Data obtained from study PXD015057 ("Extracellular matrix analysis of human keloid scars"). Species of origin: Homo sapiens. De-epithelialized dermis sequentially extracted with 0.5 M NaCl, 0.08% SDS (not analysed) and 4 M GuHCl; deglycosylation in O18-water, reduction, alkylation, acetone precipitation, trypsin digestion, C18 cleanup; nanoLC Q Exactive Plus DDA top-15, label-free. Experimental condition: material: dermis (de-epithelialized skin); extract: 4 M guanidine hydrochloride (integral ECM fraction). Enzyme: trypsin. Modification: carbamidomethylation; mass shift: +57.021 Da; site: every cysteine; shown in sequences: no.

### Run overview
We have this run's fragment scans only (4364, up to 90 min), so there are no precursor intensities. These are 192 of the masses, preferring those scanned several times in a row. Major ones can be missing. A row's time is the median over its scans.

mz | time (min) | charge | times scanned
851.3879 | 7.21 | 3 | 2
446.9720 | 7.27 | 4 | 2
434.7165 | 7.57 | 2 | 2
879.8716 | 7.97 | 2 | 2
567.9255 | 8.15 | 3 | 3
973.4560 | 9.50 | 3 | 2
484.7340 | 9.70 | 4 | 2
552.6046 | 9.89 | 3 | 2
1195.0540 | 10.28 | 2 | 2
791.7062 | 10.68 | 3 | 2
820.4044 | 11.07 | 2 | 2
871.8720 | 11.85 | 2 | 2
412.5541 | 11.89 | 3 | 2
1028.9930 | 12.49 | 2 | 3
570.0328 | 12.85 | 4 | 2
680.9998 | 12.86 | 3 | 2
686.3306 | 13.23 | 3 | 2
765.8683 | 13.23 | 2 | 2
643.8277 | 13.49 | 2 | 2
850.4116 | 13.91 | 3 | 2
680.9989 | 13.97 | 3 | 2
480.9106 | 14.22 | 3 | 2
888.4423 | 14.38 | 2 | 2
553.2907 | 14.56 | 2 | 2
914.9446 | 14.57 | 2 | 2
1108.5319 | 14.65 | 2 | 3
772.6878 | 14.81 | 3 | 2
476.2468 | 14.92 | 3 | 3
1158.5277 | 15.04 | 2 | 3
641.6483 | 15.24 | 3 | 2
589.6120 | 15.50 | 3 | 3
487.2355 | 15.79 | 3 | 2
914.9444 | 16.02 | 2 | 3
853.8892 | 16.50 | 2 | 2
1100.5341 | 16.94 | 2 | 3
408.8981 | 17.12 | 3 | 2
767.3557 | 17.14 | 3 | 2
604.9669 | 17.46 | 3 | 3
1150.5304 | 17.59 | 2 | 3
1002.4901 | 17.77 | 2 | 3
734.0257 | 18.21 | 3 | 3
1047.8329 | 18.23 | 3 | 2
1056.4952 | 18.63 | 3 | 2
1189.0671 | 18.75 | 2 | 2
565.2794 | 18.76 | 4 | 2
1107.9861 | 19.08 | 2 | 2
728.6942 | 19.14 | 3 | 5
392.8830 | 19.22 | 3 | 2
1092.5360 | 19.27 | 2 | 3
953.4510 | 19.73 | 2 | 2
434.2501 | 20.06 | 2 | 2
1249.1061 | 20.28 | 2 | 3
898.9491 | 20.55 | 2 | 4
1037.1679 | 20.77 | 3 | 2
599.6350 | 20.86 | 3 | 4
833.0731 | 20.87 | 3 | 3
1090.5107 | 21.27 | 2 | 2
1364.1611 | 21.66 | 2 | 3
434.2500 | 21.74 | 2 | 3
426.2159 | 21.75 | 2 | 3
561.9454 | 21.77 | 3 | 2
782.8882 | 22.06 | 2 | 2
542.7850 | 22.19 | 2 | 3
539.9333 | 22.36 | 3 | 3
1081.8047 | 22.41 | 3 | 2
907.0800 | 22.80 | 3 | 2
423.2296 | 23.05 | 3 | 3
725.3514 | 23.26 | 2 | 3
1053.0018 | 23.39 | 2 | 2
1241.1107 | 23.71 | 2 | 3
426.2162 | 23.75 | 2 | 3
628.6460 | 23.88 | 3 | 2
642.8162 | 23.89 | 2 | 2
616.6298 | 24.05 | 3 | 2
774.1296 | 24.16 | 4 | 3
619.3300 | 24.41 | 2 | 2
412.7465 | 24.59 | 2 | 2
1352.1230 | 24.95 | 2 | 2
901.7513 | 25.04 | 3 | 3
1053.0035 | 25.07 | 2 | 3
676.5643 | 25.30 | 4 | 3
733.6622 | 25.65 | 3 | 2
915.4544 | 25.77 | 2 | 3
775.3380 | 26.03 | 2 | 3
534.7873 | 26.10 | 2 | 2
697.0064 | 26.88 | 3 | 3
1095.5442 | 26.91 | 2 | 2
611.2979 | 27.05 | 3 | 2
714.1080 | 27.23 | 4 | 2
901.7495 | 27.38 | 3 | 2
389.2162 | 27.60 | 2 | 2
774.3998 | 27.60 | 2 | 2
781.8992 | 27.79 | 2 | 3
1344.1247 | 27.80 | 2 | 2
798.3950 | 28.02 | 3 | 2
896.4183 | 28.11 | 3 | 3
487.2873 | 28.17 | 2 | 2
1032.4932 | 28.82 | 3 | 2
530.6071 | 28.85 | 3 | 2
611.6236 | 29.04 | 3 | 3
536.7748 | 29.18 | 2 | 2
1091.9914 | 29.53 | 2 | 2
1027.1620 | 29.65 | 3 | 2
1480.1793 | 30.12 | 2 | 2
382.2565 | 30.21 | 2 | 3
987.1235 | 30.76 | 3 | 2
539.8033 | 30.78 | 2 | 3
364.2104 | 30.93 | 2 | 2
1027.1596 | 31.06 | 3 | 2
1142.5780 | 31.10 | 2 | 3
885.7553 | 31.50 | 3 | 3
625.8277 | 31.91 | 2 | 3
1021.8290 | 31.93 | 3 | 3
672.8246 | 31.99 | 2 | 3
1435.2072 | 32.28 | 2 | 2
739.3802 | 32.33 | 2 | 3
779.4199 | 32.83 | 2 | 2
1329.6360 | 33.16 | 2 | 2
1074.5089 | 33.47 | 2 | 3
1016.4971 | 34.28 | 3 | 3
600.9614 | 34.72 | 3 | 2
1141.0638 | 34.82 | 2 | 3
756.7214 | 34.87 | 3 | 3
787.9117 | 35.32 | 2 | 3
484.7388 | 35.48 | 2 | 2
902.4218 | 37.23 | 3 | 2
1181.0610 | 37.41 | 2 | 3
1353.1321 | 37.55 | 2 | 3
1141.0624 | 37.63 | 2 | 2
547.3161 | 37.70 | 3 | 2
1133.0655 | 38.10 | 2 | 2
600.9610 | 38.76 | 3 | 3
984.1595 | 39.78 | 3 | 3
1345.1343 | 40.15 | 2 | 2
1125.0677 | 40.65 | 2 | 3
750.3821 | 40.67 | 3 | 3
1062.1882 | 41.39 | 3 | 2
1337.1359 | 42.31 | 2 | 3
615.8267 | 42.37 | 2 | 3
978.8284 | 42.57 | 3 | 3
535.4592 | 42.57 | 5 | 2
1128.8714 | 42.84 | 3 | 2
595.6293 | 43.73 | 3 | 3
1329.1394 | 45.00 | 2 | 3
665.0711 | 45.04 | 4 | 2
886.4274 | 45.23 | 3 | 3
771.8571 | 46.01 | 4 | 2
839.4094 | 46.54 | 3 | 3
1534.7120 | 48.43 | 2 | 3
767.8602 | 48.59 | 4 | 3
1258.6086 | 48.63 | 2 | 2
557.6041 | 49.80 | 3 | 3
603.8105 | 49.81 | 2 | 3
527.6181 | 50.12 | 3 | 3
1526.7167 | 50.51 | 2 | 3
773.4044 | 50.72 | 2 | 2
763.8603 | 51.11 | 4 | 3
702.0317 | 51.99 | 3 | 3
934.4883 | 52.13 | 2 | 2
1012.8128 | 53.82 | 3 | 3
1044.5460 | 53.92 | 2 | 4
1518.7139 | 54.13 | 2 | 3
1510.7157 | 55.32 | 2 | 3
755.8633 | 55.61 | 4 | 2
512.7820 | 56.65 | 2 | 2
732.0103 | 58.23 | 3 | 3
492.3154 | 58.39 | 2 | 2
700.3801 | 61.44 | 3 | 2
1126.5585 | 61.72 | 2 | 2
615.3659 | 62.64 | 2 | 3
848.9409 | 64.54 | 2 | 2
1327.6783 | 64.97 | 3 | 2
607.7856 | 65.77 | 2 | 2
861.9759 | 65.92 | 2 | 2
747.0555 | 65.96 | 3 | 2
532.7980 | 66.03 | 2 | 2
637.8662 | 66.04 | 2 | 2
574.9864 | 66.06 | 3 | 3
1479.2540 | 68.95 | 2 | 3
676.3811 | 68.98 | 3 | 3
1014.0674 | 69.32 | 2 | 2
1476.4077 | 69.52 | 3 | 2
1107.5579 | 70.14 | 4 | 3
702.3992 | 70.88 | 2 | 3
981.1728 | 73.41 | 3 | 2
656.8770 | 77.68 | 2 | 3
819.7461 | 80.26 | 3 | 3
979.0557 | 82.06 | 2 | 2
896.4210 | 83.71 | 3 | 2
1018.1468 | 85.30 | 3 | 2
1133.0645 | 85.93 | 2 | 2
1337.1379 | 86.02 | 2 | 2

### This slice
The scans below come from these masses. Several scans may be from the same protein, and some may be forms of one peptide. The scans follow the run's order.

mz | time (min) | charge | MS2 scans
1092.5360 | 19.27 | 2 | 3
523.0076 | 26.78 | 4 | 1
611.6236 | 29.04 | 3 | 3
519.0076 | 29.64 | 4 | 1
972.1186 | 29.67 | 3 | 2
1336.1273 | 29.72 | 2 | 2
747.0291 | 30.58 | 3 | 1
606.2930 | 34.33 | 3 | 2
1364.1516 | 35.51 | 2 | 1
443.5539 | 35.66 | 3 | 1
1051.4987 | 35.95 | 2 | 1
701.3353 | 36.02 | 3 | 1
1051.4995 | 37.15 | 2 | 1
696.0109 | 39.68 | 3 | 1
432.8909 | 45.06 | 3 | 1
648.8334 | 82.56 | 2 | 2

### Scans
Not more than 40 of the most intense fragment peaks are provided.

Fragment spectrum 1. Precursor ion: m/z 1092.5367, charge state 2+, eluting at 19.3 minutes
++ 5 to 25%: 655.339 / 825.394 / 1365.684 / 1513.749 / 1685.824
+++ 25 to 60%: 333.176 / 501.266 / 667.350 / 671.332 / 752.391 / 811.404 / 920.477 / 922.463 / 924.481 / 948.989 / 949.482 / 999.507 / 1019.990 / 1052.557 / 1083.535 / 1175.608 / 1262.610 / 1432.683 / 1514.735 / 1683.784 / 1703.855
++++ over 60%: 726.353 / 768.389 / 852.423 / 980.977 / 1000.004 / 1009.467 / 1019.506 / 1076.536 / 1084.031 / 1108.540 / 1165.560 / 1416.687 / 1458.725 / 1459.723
ID: GETGPAGRPGEVGPPGPP(+15.99)GPAGEK (confidence 40%) / GETGPAGRPGEVGPP(+15.99)GPPGPAGEK (confidence 30%) / another sequence or form (confidence 30%)
Same sequence; the site is what is uncertain.
From: Collagen alpha-1(I) chain (COL1A1, P02452), if the peptide is right
Fragment annotation (best match): {"y3": 333.18, "y5": 501.27, "y7": 671.33, "y8": 768.39, "y10": 922.46, "y11": 1019.51, "y12": 1076.54, "y13": 1175.61, "y16": 1458.73, "y20(2+)": 920.48, "y21(2+)": 948.99, "y22(2+)": 999.51, "b8": 726.35, "b11": 1009.47, "b12": 1108.54, "b13": 1165.56, "b14": 1262.61, "b16": 1416.69, "b17": 1513.75, "p-H2O(2+)": 1083.54, "p-NH3(2+)": 1084.03, "y21(2+)+i": 949.48, "y22(2+)+i": 1000.00, "y16+i": 1459.72}

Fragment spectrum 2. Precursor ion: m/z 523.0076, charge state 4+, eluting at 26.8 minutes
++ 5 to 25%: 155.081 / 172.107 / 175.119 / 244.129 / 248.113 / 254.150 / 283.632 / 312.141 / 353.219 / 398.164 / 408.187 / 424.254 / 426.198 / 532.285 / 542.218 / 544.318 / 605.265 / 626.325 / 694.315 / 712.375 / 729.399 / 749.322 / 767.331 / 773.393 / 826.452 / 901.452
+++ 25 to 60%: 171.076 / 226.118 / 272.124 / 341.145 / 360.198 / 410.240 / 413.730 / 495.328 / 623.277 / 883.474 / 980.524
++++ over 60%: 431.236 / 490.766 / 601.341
ID: GSPGADGPAGAP(+15.99)GTPGPQGIAGQR (confidence 70%) / another sequence or form (confidence 30%)
From: Collagen alpha-1(I) chain (COL1A1, P02452), if the peptide is right
Fragment annotation: {"y1": 175.12, "y3": 360.20, "y4": 431.24, "y5": 544.32, "y6": 601.34, "y7": 729.40, "y8": 826.45, "y8(2+)": 413.73, "y9": 883.47, "y10": 980.52, "y10(2+)": 490.77, "y13(2+)": 626.33, "b7": 542.22, "b10": 767.33, "y7-NH3": 712.38, "y11-H2O(2+)": 532.29, "b10-H2O": 749.32, "int PG": 155.08, "int P(+15.99)G": 171.08, "int PQ": 226.12, "int P(+15.99)GT": 272.12, "int PGAD": 341.15, "int PGADG": 398.16, "int P(+15.99)GTPG": 426.20}

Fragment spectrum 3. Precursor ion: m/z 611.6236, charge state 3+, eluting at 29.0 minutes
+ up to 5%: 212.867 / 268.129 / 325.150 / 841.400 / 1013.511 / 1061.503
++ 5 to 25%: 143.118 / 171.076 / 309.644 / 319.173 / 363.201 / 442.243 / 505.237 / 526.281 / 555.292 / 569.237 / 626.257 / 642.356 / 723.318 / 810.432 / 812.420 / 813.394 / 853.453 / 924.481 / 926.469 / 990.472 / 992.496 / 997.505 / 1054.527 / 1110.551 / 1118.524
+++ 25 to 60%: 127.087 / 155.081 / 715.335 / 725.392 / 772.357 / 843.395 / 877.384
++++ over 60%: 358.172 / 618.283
ID: GPP(+15.99)GP(+15.99)MGPPGLAGPP(+15.99)GESGR (confidence 40%) / GPP(+15.99)GPM(+15.99)GPPGLAGPP(+15.99)GESGR (confidence 25%) / another sequence or form (confidence 35%)
Same sequence; the site is what is uncertain.
From: Collagen alpha-1(I) chain (COL1A1, P02452), if the peptide is right
Fragment annotation (best match): {"y3": 319.17, "y5": 505.24, "y6": 618.28, "y6(2+)": 309.64, "y7": 715.34, "y7(2+)": 358.17, "y8": 772.36, "y9": 843.40, "y12": 1110.55, "b2": 155.08, "b3": 268.13, "b4": 325.15, "b6": 569.24, "b7": 626.26, "b8": 723.32, "b10": 877.38, "b11": 990.47, "b12": 1061.50, "b13": 1118.52, "a2": 127.09, "int P(+15.99)G": 171.08}

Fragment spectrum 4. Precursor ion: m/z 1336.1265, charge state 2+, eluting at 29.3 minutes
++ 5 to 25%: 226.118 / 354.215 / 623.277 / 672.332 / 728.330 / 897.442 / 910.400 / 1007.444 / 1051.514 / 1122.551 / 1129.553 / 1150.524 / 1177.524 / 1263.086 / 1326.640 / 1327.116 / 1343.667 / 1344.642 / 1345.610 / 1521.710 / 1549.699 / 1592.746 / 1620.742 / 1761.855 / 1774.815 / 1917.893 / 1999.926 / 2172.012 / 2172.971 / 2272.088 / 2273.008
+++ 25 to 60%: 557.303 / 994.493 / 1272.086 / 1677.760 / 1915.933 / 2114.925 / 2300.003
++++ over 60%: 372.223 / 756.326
ID: GAP(+15.99)GDRGEPGPP(+15.99)GPAGFAGPPGADGQPGAK (confidence 60%) / another sequence or form (confidence 40%)
From: Collagen alpha-1(I) chain (COL1A1, P02452), if the peptide is right
Fragment annotation: {"y4": 372.22, "y6": 557.30, "y7": 672.33, "y10": 897.44, "y11": 994.49, "y12": 1051.51, "y13": 1122.55, "y15": 1326.64, "y20": 1761.86, "y22": 1915.93, "y25(2+)": 1129.55, "y28(2+)": 1272.09, "b8": 756.33, "b10": 910.40, "b11": 1007.44, "b13": 1177.52, "b15": 1345.61, "b17": 1549.70, "b18": 1620.74, "b19": 1677.76, "b20": 1774.82, "b23": 1999.93, "b26(2+)": 1150.52, "b29(2+)": 1263.09, "y4-H2O": 354.22, "a8": 728.33, "a17": 1521.71, "a18": 1592.75, "p-H2O(2+)": 1327.12, "int QP": 226.12}

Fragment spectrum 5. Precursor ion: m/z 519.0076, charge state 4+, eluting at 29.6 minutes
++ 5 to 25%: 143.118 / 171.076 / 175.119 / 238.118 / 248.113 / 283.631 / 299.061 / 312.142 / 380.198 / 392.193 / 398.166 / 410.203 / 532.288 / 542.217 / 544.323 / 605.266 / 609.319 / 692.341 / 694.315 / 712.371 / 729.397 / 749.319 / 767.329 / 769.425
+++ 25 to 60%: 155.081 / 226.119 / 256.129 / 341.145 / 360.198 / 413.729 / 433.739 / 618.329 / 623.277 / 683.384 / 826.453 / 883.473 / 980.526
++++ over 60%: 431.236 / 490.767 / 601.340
ID: GSPGADGPAGAPGTPGPQGIAGQR (confidence 99%)
From: Collagen alpha-1(I) chain (COL1A1, P02452)
Fragment annotation: {"y1": 175.12, "y3": 360.20, "y4": 431.24, "y5": 544.32, "y6": 601.34, "y7": 729.40, "y8": 826.45, "y8(2+)": 413.73, "y9": 883.47, "y10": 980.53, "y10(2+)": 490.77, "y13(2+)": 618.33, "b7": 542.22, "b10": 767.33, "y7-NH3": 712.37, "y11-H2O(2+)": 532.29, "y13-H2O(2+)": 609.32, "b10-H2O": 749.32, "int PG": 155.08, "int PQ": 226.12, "int PGT-H2O": 238.12, "int PGT": 256.13, "int PGAD": 341.15, "int PGADG": 398.17, "int PGTPG": 410.20}

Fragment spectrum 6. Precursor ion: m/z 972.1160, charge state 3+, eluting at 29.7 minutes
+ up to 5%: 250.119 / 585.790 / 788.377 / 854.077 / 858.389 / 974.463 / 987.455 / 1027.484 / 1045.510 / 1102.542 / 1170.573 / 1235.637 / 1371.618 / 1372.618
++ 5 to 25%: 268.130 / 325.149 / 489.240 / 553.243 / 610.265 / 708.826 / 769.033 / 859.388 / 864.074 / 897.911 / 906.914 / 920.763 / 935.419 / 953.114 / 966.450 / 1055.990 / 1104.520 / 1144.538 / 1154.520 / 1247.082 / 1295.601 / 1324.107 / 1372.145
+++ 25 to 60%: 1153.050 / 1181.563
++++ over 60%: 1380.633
ID: GPP(+15.99)GPMGPPGLAGPP(+15.99)GESGREGAP(+15.99)GAEGSP(+15.99)GR (confidence 75%) / another sequence or form (confidence 25%)
From: Collagen alpha-1(I) chain (COL1A1, P02452), if the peptide is right
Fragment annotation: {"y5": 489.24, "y9": 859.39, "y11": 987.46, "y15(2+)": 708.83, "y18(2+)": 858.39, "y19(2+)": 906.91, "y20(2+)": 935.42, "y22(2+)": 1027.48, "y23(2+)": 1055.99, "y24(2+)": 1104.52, "y25(2+)": 1153.05, "y26(2+)": 1181.56, "y27(2+)": 1247.08, "y28(2+)": 1295.60, "y29(2+)": 1324.11, "y30(2+)": 1380.63, "y30(3+)": 920.76, "y31(3+)": 953.11, "b3": 268.13, "b4": 325.15, "b6": 553.24, "b7": 610.27, "b11": 974.46, "b12": 1045.51, "b13": 1102.54, "y19-H2O(2+)": 897.91, "y25-NH3(2+)": 1144.54, "y30-H2O(2+)": 1371.62, "y30-NH3(2+)": 1372.15, "b3-H2O": 250.12, "p-NH3(3+)": 966.45}

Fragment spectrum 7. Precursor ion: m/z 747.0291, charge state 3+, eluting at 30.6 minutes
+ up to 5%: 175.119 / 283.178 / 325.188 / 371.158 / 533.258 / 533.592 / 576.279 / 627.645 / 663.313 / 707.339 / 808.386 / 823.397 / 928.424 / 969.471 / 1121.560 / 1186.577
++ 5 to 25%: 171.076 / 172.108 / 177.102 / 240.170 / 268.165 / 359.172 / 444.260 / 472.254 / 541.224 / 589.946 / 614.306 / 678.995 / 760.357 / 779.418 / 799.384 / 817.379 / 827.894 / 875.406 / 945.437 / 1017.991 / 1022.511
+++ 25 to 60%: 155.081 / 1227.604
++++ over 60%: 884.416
ID: GFPGLP(+15.99)GPSGEPGKQGPSGASGER (confidence 90%)
From: Collagen alpha-1(I) chain (COL1A1, P02452)
Fragment annotation: {"y1": 175.12, "y6": 576.28, "y7": 663.31, "y8": 760.36, "y9": 817.38, "y10": 945.44, "y13": 1227.60, "y13(2+)": 614.31, "y15(2+)": 707.34, "y17(2+)": 799.38, "y18(2+)": 827.89, "y19(2+)": 884.42, "y21(2+)": 969.47, "y22(2+)": 1017.99, "y22(3+)": 679.00, "b4": 359.17, "b5": 472.25, "y10-NH3": 928.42, "y19-H2O(2+)": 875.41, "b18-H2O(2+)": 823.40, "a2": 177.10, "a5": 444.26, "int PG": 155.08, "int P(+15.99)G": 171.08, "int PGL": 268.17, "int PGK": 283.18, "int PSGE": 371.16, "int P(+15.99)GPSGE": 541.22}

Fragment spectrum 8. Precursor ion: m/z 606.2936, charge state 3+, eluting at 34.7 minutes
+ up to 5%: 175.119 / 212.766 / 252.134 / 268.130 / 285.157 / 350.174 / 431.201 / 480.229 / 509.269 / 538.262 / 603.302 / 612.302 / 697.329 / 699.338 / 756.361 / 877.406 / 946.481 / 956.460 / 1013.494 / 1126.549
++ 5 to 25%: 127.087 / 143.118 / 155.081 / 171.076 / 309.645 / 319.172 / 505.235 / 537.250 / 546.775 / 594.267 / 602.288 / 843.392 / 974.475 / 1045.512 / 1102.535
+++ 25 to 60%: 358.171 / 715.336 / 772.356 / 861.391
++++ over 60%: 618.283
ID: GPPGPMGPP(+15.99)GLAGPP(+15.99)GESGR (confidence 75%) / another sequence or form (confidence 25%)
From: Collagen alpha-1(I) chain (COL1A1, P02452), if the peptide is right
Fragment annotation: {"y1": 175.12, "y3": 319.17, "y5": 505.24, "y6": 618.28, "y6(2+)": 309.65, "y7": 715.34, "y7(2+)": 358.17, "y8": 772.36, "y9": 843.39, "y11": 1013.49, "y12": 1126.55, "y13(2+)": 612.30, "b2": 155.08, "b3": 252.13, "b6": 537.25, "b7": 594.27, "b10": 861.39, "b11": 974.48, "b12": 1045.51, "b13": 1102.54, "y7-H2O": 697.33, "y13-H2O(2+)": 603.30, "b11-H2O": 956.46, "a2": 127.09, "a11": 946.48, "int P(+15.99)G": 171.08, "int GPP(+15.99)": 268.13, "int PPGPM": 480.23, "int PP(+15.99)GLAG": 509.27}

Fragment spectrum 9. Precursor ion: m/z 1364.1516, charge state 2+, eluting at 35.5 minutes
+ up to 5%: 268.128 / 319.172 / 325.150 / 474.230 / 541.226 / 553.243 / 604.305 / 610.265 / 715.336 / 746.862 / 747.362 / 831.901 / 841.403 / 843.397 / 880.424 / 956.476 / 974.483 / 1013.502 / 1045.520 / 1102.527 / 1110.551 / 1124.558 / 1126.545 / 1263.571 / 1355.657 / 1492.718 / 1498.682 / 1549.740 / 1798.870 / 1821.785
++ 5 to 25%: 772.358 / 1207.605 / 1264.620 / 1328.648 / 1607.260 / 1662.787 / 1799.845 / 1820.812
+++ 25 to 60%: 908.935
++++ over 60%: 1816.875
ID: QGPSGASGERGPPGPMGPPGLAGPP(+15.99)GESGR (confidence 35%) / another sequence or form (confidence 65%)
From: Collagen alpha-1(I) chain (COL1A1, P02452), if the peptide is right
Fragment annotation: {"y3": 319.17, "y7": 715.34, "y8": 772.36, "y9": 843.40, "y10": 956.48, "y11": 1013.50, "y12": 1110.55, "y13": 1207.61, "y14": 1264.62, "y16": 1492.72, "y16(2+)": 746.86, "y17": 1549.74, "y16(2+)+i": 747.36}

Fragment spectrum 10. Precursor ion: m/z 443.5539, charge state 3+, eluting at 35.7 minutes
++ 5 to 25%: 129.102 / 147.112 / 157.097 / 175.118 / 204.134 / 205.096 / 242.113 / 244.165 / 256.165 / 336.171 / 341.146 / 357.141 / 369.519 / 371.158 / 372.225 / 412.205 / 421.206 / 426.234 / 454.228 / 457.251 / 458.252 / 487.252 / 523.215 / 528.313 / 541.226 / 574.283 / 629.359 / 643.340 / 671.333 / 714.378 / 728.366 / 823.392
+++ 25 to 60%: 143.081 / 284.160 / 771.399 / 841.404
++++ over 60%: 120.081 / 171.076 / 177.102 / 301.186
ID: GFP(+15.99)GLP(+15.99)GPSGEPGK (confidence 70%) / another sequence or form (confidence 30%)
From: Collagen alpha-1(I) chain (COL1A1, P02452) (or a close relative), if the peptide is right
Fragment annotation: {"y1": 147.11, "y2": 204.13, "y3": 301.19, "y5": 487.25, "y6": 574.28, "y7": 671.33, "y7(2+)": 336.17, "y9": 841.40, "y9(2+)": 421.21, "b2": 205.10, "y1-H2O": 129.10, "y3-NH3": 284.16, "y9-H2O": 823.39, "a2": 177.10, "int P(+15.99)G-CO": 143.08, "int P(+15.99)G": 171.08, "int GPS": 242.11, "int GEPG": 341.15, "int PSGE": 371.16, "int P(+15.99)GLP(+15.99)G": 454.23, "int P(+15.99)GPSGE": 541.23, "immonium F": 120.08}

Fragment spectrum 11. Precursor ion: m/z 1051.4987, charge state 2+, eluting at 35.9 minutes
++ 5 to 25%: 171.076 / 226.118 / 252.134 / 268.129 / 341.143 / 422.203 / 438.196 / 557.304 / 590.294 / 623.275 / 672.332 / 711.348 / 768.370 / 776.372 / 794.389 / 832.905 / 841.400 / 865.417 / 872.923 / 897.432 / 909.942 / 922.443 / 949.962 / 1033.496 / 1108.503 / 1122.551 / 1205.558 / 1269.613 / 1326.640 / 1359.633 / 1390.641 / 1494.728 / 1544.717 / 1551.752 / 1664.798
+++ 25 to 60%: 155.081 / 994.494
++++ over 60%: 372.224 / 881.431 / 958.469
ID: GEPGPP(+15.99)GPAGFAGPPGADGQPGAK (confidence 90%)
From: Collagen alpha-1(I) chain (COL1A1, P02452)
Fragment annotation: {"y4": 372.22, "y6": 557.30, "y7": 672.33, "y10": 897.43, "y11": 994.49, "y13": 1122.55, "y14": 1269.61, "y15": 1326.64, "y17": 1494.73, "y18": 1551.75, "y19": 1664.80, "y19(2+)": 832.91, "y20(2+)": 881.43, "y21(2+)": 909.94, "y22(2+)": 958.47, "b4": 341.14, "b5": 438.20, "b13": 1108.50, "b14": 1205.56, "b16": 1359.63, "y12-H2O": 1033.50, "y20-NH3(2+)": 872.92, "y22-NH3(2+)": 949.96, "int PG": 155.08, "int P(+15.99)G": 171.08, "int QP": 226.12, "int PGP": 252.13, "int GPP(+15.99)": 268.13, "int PGPP(+15.99)G": 422.20}

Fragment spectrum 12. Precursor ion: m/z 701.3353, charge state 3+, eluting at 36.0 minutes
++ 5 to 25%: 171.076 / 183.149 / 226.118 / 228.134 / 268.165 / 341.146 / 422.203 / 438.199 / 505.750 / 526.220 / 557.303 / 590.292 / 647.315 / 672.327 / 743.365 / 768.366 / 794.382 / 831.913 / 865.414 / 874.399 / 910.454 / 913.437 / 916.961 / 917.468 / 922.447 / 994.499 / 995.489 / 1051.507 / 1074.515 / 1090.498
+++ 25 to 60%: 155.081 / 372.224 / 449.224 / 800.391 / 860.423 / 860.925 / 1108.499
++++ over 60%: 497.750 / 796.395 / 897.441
ID: GEPGPP(+15.99)GPAGFAGPPGADGQPGAK (confidence 30%) / another sequence or form (confidence 70%)
From: Collagen alpha-1(I) chain (COL1A1, P02452), if the peptide is right
Fragment annotation: {"y4": 372.22, "y6": 557.30, "y7": 672.33, "y8": 743.37, "y9": 800.39, "y10": 897.44, "y10(2+)": 449.22, "y11": 994.50, "y11(2+)": 497.75, "y12": 1051.51, "b4": 341.15, "b5": 438.20, "b13": 1108.50, "b13-H2O": 1090.50, "int PG": 155.08, "int P(+15.99)G": 171.08, "int QP": 226.12, "int PGPP(+15.99)G": 422.20}

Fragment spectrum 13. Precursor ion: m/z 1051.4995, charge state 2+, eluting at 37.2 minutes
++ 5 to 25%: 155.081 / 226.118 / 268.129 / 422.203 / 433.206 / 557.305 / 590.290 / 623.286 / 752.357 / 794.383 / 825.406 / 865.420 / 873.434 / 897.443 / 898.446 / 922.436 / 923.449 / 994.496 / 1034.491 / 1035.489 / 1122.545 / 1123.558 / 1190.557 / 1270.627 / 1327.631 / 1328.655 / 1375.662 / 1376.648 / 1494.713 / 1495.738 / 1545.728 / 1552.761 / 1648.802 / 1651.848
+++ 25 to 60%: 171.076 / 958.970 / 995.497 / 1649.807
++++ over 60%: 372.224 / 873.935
ID: GEP(+15.99)GPPGPAGFAGPPGADGQPGAK (confidence 40%) / another sequence or form (confidence 60%)
From: Collagen alpha-1(I) chain (COL1A1, P02452), if the peptide is right
Fragment annotation: {"y4": 372.22, "y6": 557.31, "y10": 897.44, "y11": 994.50, "y13": 1122.55, "y19": 1648.80, "y20(2+)": 873.43, "y12-NH3": 1034.49, "int GPA": 226.12, "int P(+15.99)GP": 268.13, "int P(+15.99)GPPG": 422.20, "y10+i": 898.45, "y12-NH3+i": 1035.49}

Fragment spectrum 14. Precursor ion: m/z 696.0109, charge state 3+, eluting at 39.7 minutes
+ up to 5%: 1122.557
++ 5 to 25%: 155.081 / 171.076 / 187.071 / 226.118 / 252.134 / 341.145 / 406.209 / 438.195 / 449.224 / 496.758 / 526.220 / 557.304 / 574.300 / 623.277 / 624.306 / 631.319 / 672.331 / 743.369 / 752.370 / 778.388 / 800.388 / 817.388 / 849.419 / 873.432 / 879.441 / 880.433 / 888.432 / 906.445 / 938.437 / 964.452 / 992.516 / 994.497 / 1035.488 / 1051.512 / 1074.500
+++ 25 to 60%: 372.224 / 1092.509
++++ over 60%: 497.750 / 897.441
Against scan 11, this peptide measures about 15.97 Da lighter. Recurring here: scan 11's b4, b5, y4, y6, y7, y10, y11 and y13. Shifted by that mass, divided by the ion's charge: that scan's b13 to 1092.51, y20(2+) to 873.43.
ID: GEPGPPGPAGFAGPPGADGQPGAK (confidence 90%)
From: Collagen alpha-1(I) chain (COL1A1, P02452)
Fragment annotation: {"y4": 372.22, "y6": 557.30, "y7": 672.33, "y8": 743.37, "y9": 800.39, "y10": 897.44, "y10(2+)": 449.22, "y11": 994.50, "y11(2+)": 497.75, "y12": 1051.51, "y13": 1122.56, "y20(2+)": 873.43, "b2": 187.07, "b4": 341.15, "b5": 438.20, "b10": 817.39, "b11": 964.45, "b12": 1035.49, "b13": 1092.51, "b13-H2O": 1074.50, "int PG": 155.08, "int QP": 226.12, "int PGP": 252.13, "int PGPPG": 406.21}

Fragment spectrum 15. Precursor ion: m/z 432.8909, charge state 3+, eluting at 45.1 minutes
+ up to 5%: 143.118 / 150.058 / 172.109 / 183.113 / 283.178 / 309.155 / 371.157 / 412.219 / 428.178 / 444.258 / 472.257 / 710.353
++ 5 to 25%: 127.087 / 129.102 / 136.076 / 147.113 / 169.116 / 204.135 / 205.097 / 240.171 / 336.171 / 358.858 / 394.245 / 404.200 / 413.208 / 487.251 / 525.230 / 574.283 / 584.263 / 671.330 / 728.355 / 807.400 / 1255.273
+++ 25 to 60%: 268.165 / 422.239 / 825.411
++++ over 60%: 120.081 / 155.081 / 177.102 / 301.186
ID: GFPGLPGPSGEPGK (confidence 99%)
From: Collagen alpha-1(I) chain (COL1A1, P02452) (or a close relative)
Fragment annotation: {"y1": 147.11, "y2": 204.14, "y3": 301.19, "y5": 487.25, "y6": 574.28, "y7": 671.33, "y7(2+)": 336.17, "y8": 728.36, "y9": 825.41, "y9(2+)": 413.21, "b2": 205.10, "b5": 472.26, "y1-H2O": 129.10, "y3-H2O": 283.18, "y4-H2O": 412.22, "y9-H2O": 807.40, "y9-H2O(2+)": 404.20, "a2": 177.10, "a5": 444.26, "int PG-CO": 127.09, "int PG": 155.08, "int PGL": 268.17, "int PSGE": 371.16, "int PGLPG": 422.24, "int PGPSGE": 525.23, "immonium F": 120.08}

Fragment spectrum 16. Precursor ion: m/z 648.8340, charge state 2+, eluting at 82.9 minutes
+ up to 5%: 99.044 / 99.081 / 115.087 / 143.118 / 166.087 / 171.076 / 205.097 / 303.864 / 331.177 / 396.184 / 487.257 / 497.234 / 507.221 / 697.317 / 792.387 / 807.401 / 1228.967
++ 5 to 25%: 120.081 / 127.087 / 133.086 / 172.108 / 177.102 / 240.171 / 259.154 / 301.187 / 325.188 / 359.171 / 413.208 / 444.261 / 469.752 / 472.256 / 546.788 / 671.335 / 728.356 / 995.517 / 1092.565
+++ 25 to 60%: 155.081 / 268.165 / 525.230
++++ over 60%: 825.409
The same neutral mass as scan 15, at another charge, but 38 min later. The peaks in common include that scan's b2, b5, y3, y7, y8, y9 and y9(2+).
ID: GFPGLPGPSGEPGK (confidence 99%)
From: Collagen alpha-1(I) chain (COL1A1, P02452) (or a close relative)
Fragment annotation: {"y3": 301.19, "y7": 671.34, "y8": 728.36, "y9": 825.41, "y9(2+)": 413.21, "y10(2+)": 469.75, "y11": 995.52, "y12": 1092.57, "y12(2+)": 546.79, "b2": 205.10, "b4": 359.17, "b5": 472.26, "y9-H2O": 807.40, "a2": 177.10, "a4": 331.18, "a5": 444.26, "int PG-CO": 127.09, "int PG": 155.08, "int PGL": 268.17, "int GLPG": 325.19, "int PGPSGE": 525.23, "immonium F": 120.08}

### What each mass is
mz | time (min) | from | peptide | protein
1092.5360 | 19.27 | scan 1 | GETGPAGRPGEVGPPGPP(+15.99)GPAGEK (only a guess) | COL1A1, if the peptide is right
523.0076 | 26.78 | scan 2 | GSPGADGPAGAP(+15.99)GTPGPQGIAGQR (uncertain) | COL1A1, if the peptide is right
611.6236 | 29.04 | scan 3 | GPP(+15.99)GP(+15.99)MGPPGLAGPP(+15.99)GESGR (only a guess) | COL1A1, if the peptide is right
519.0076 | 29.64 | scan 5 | GSPGADGPAGAPGTPGPQGIAGQR | COL1A1
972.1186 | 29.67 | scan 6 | GPP(+15.99)GPMGPPGLAGPP(+15.99)GESGREGAP(+15.99)GAEGSP(+15.99)GR (uncertain) | COL1A1, if the peptide is right
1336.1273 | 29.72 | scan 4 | GAP(+15.99)GDRGEPGPP(+15.99)GPAGFAGPPGADGQPGAK (uncertain) | COL1A1, if the peptide is right
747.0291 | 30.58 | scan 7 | GFPGLP(+15.99)GPSGEPGKQGPSGASGER | COL1A1
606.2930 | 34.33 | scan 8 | GPPGPMGPP(+15.99)GLAGPP(+15.99)GESGR (uncertain) | COL1A1, if the peptide is right
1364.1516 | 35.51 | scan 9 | QGPSGASGERGPPGPMGPPGLAGPP(+15.99)GESGR (only a guess) | COL1A1, if the peptide is right
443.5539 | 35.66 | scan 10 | GFP(+15.99)GLP(+15.99)GPSGEPGK (uncertain) | COL1A1 (or a close relative), if the peptide is right
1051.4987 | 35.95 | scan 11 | GEPGPP(+15.99)GPAGFAGPPGADGQPGAK | COL1A1
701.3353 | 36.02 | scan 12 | GEPGPP(+15.99)GPAGFAGPPGADGQPGAK (only a guess) | COL1A1, if the peptide is right
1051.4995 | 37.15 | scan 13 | GEP(+15.99)GPPGPAGFAGPPGADGQPGAK (only a guess) | COL1A1, if the peptide is right
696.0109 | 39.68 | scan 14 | GEPGPPGPAGFAGPPGADGQPGAK | COL1A1
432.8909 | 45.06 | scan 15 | GFPGLPGPSGEPGK | COL1A1 (or a close relative)
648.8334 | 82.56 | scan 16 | GFPGLPGPSGEPGK | COL1A1 (or a close relative)

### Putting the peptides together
- Scans 5, 7, 11, 14, 15 and 16: 4 peptides of Collagen alpha-1(I) chain (COL1A1, P02452). These scans cover residues 803-826, 935-958 and 971-994 of its 1464 residues. 1 of the peptides could also come from a close relative. Scans 1, 2, 3, 4, 6, 8, 9, 10, 12 and 13 may belong here too.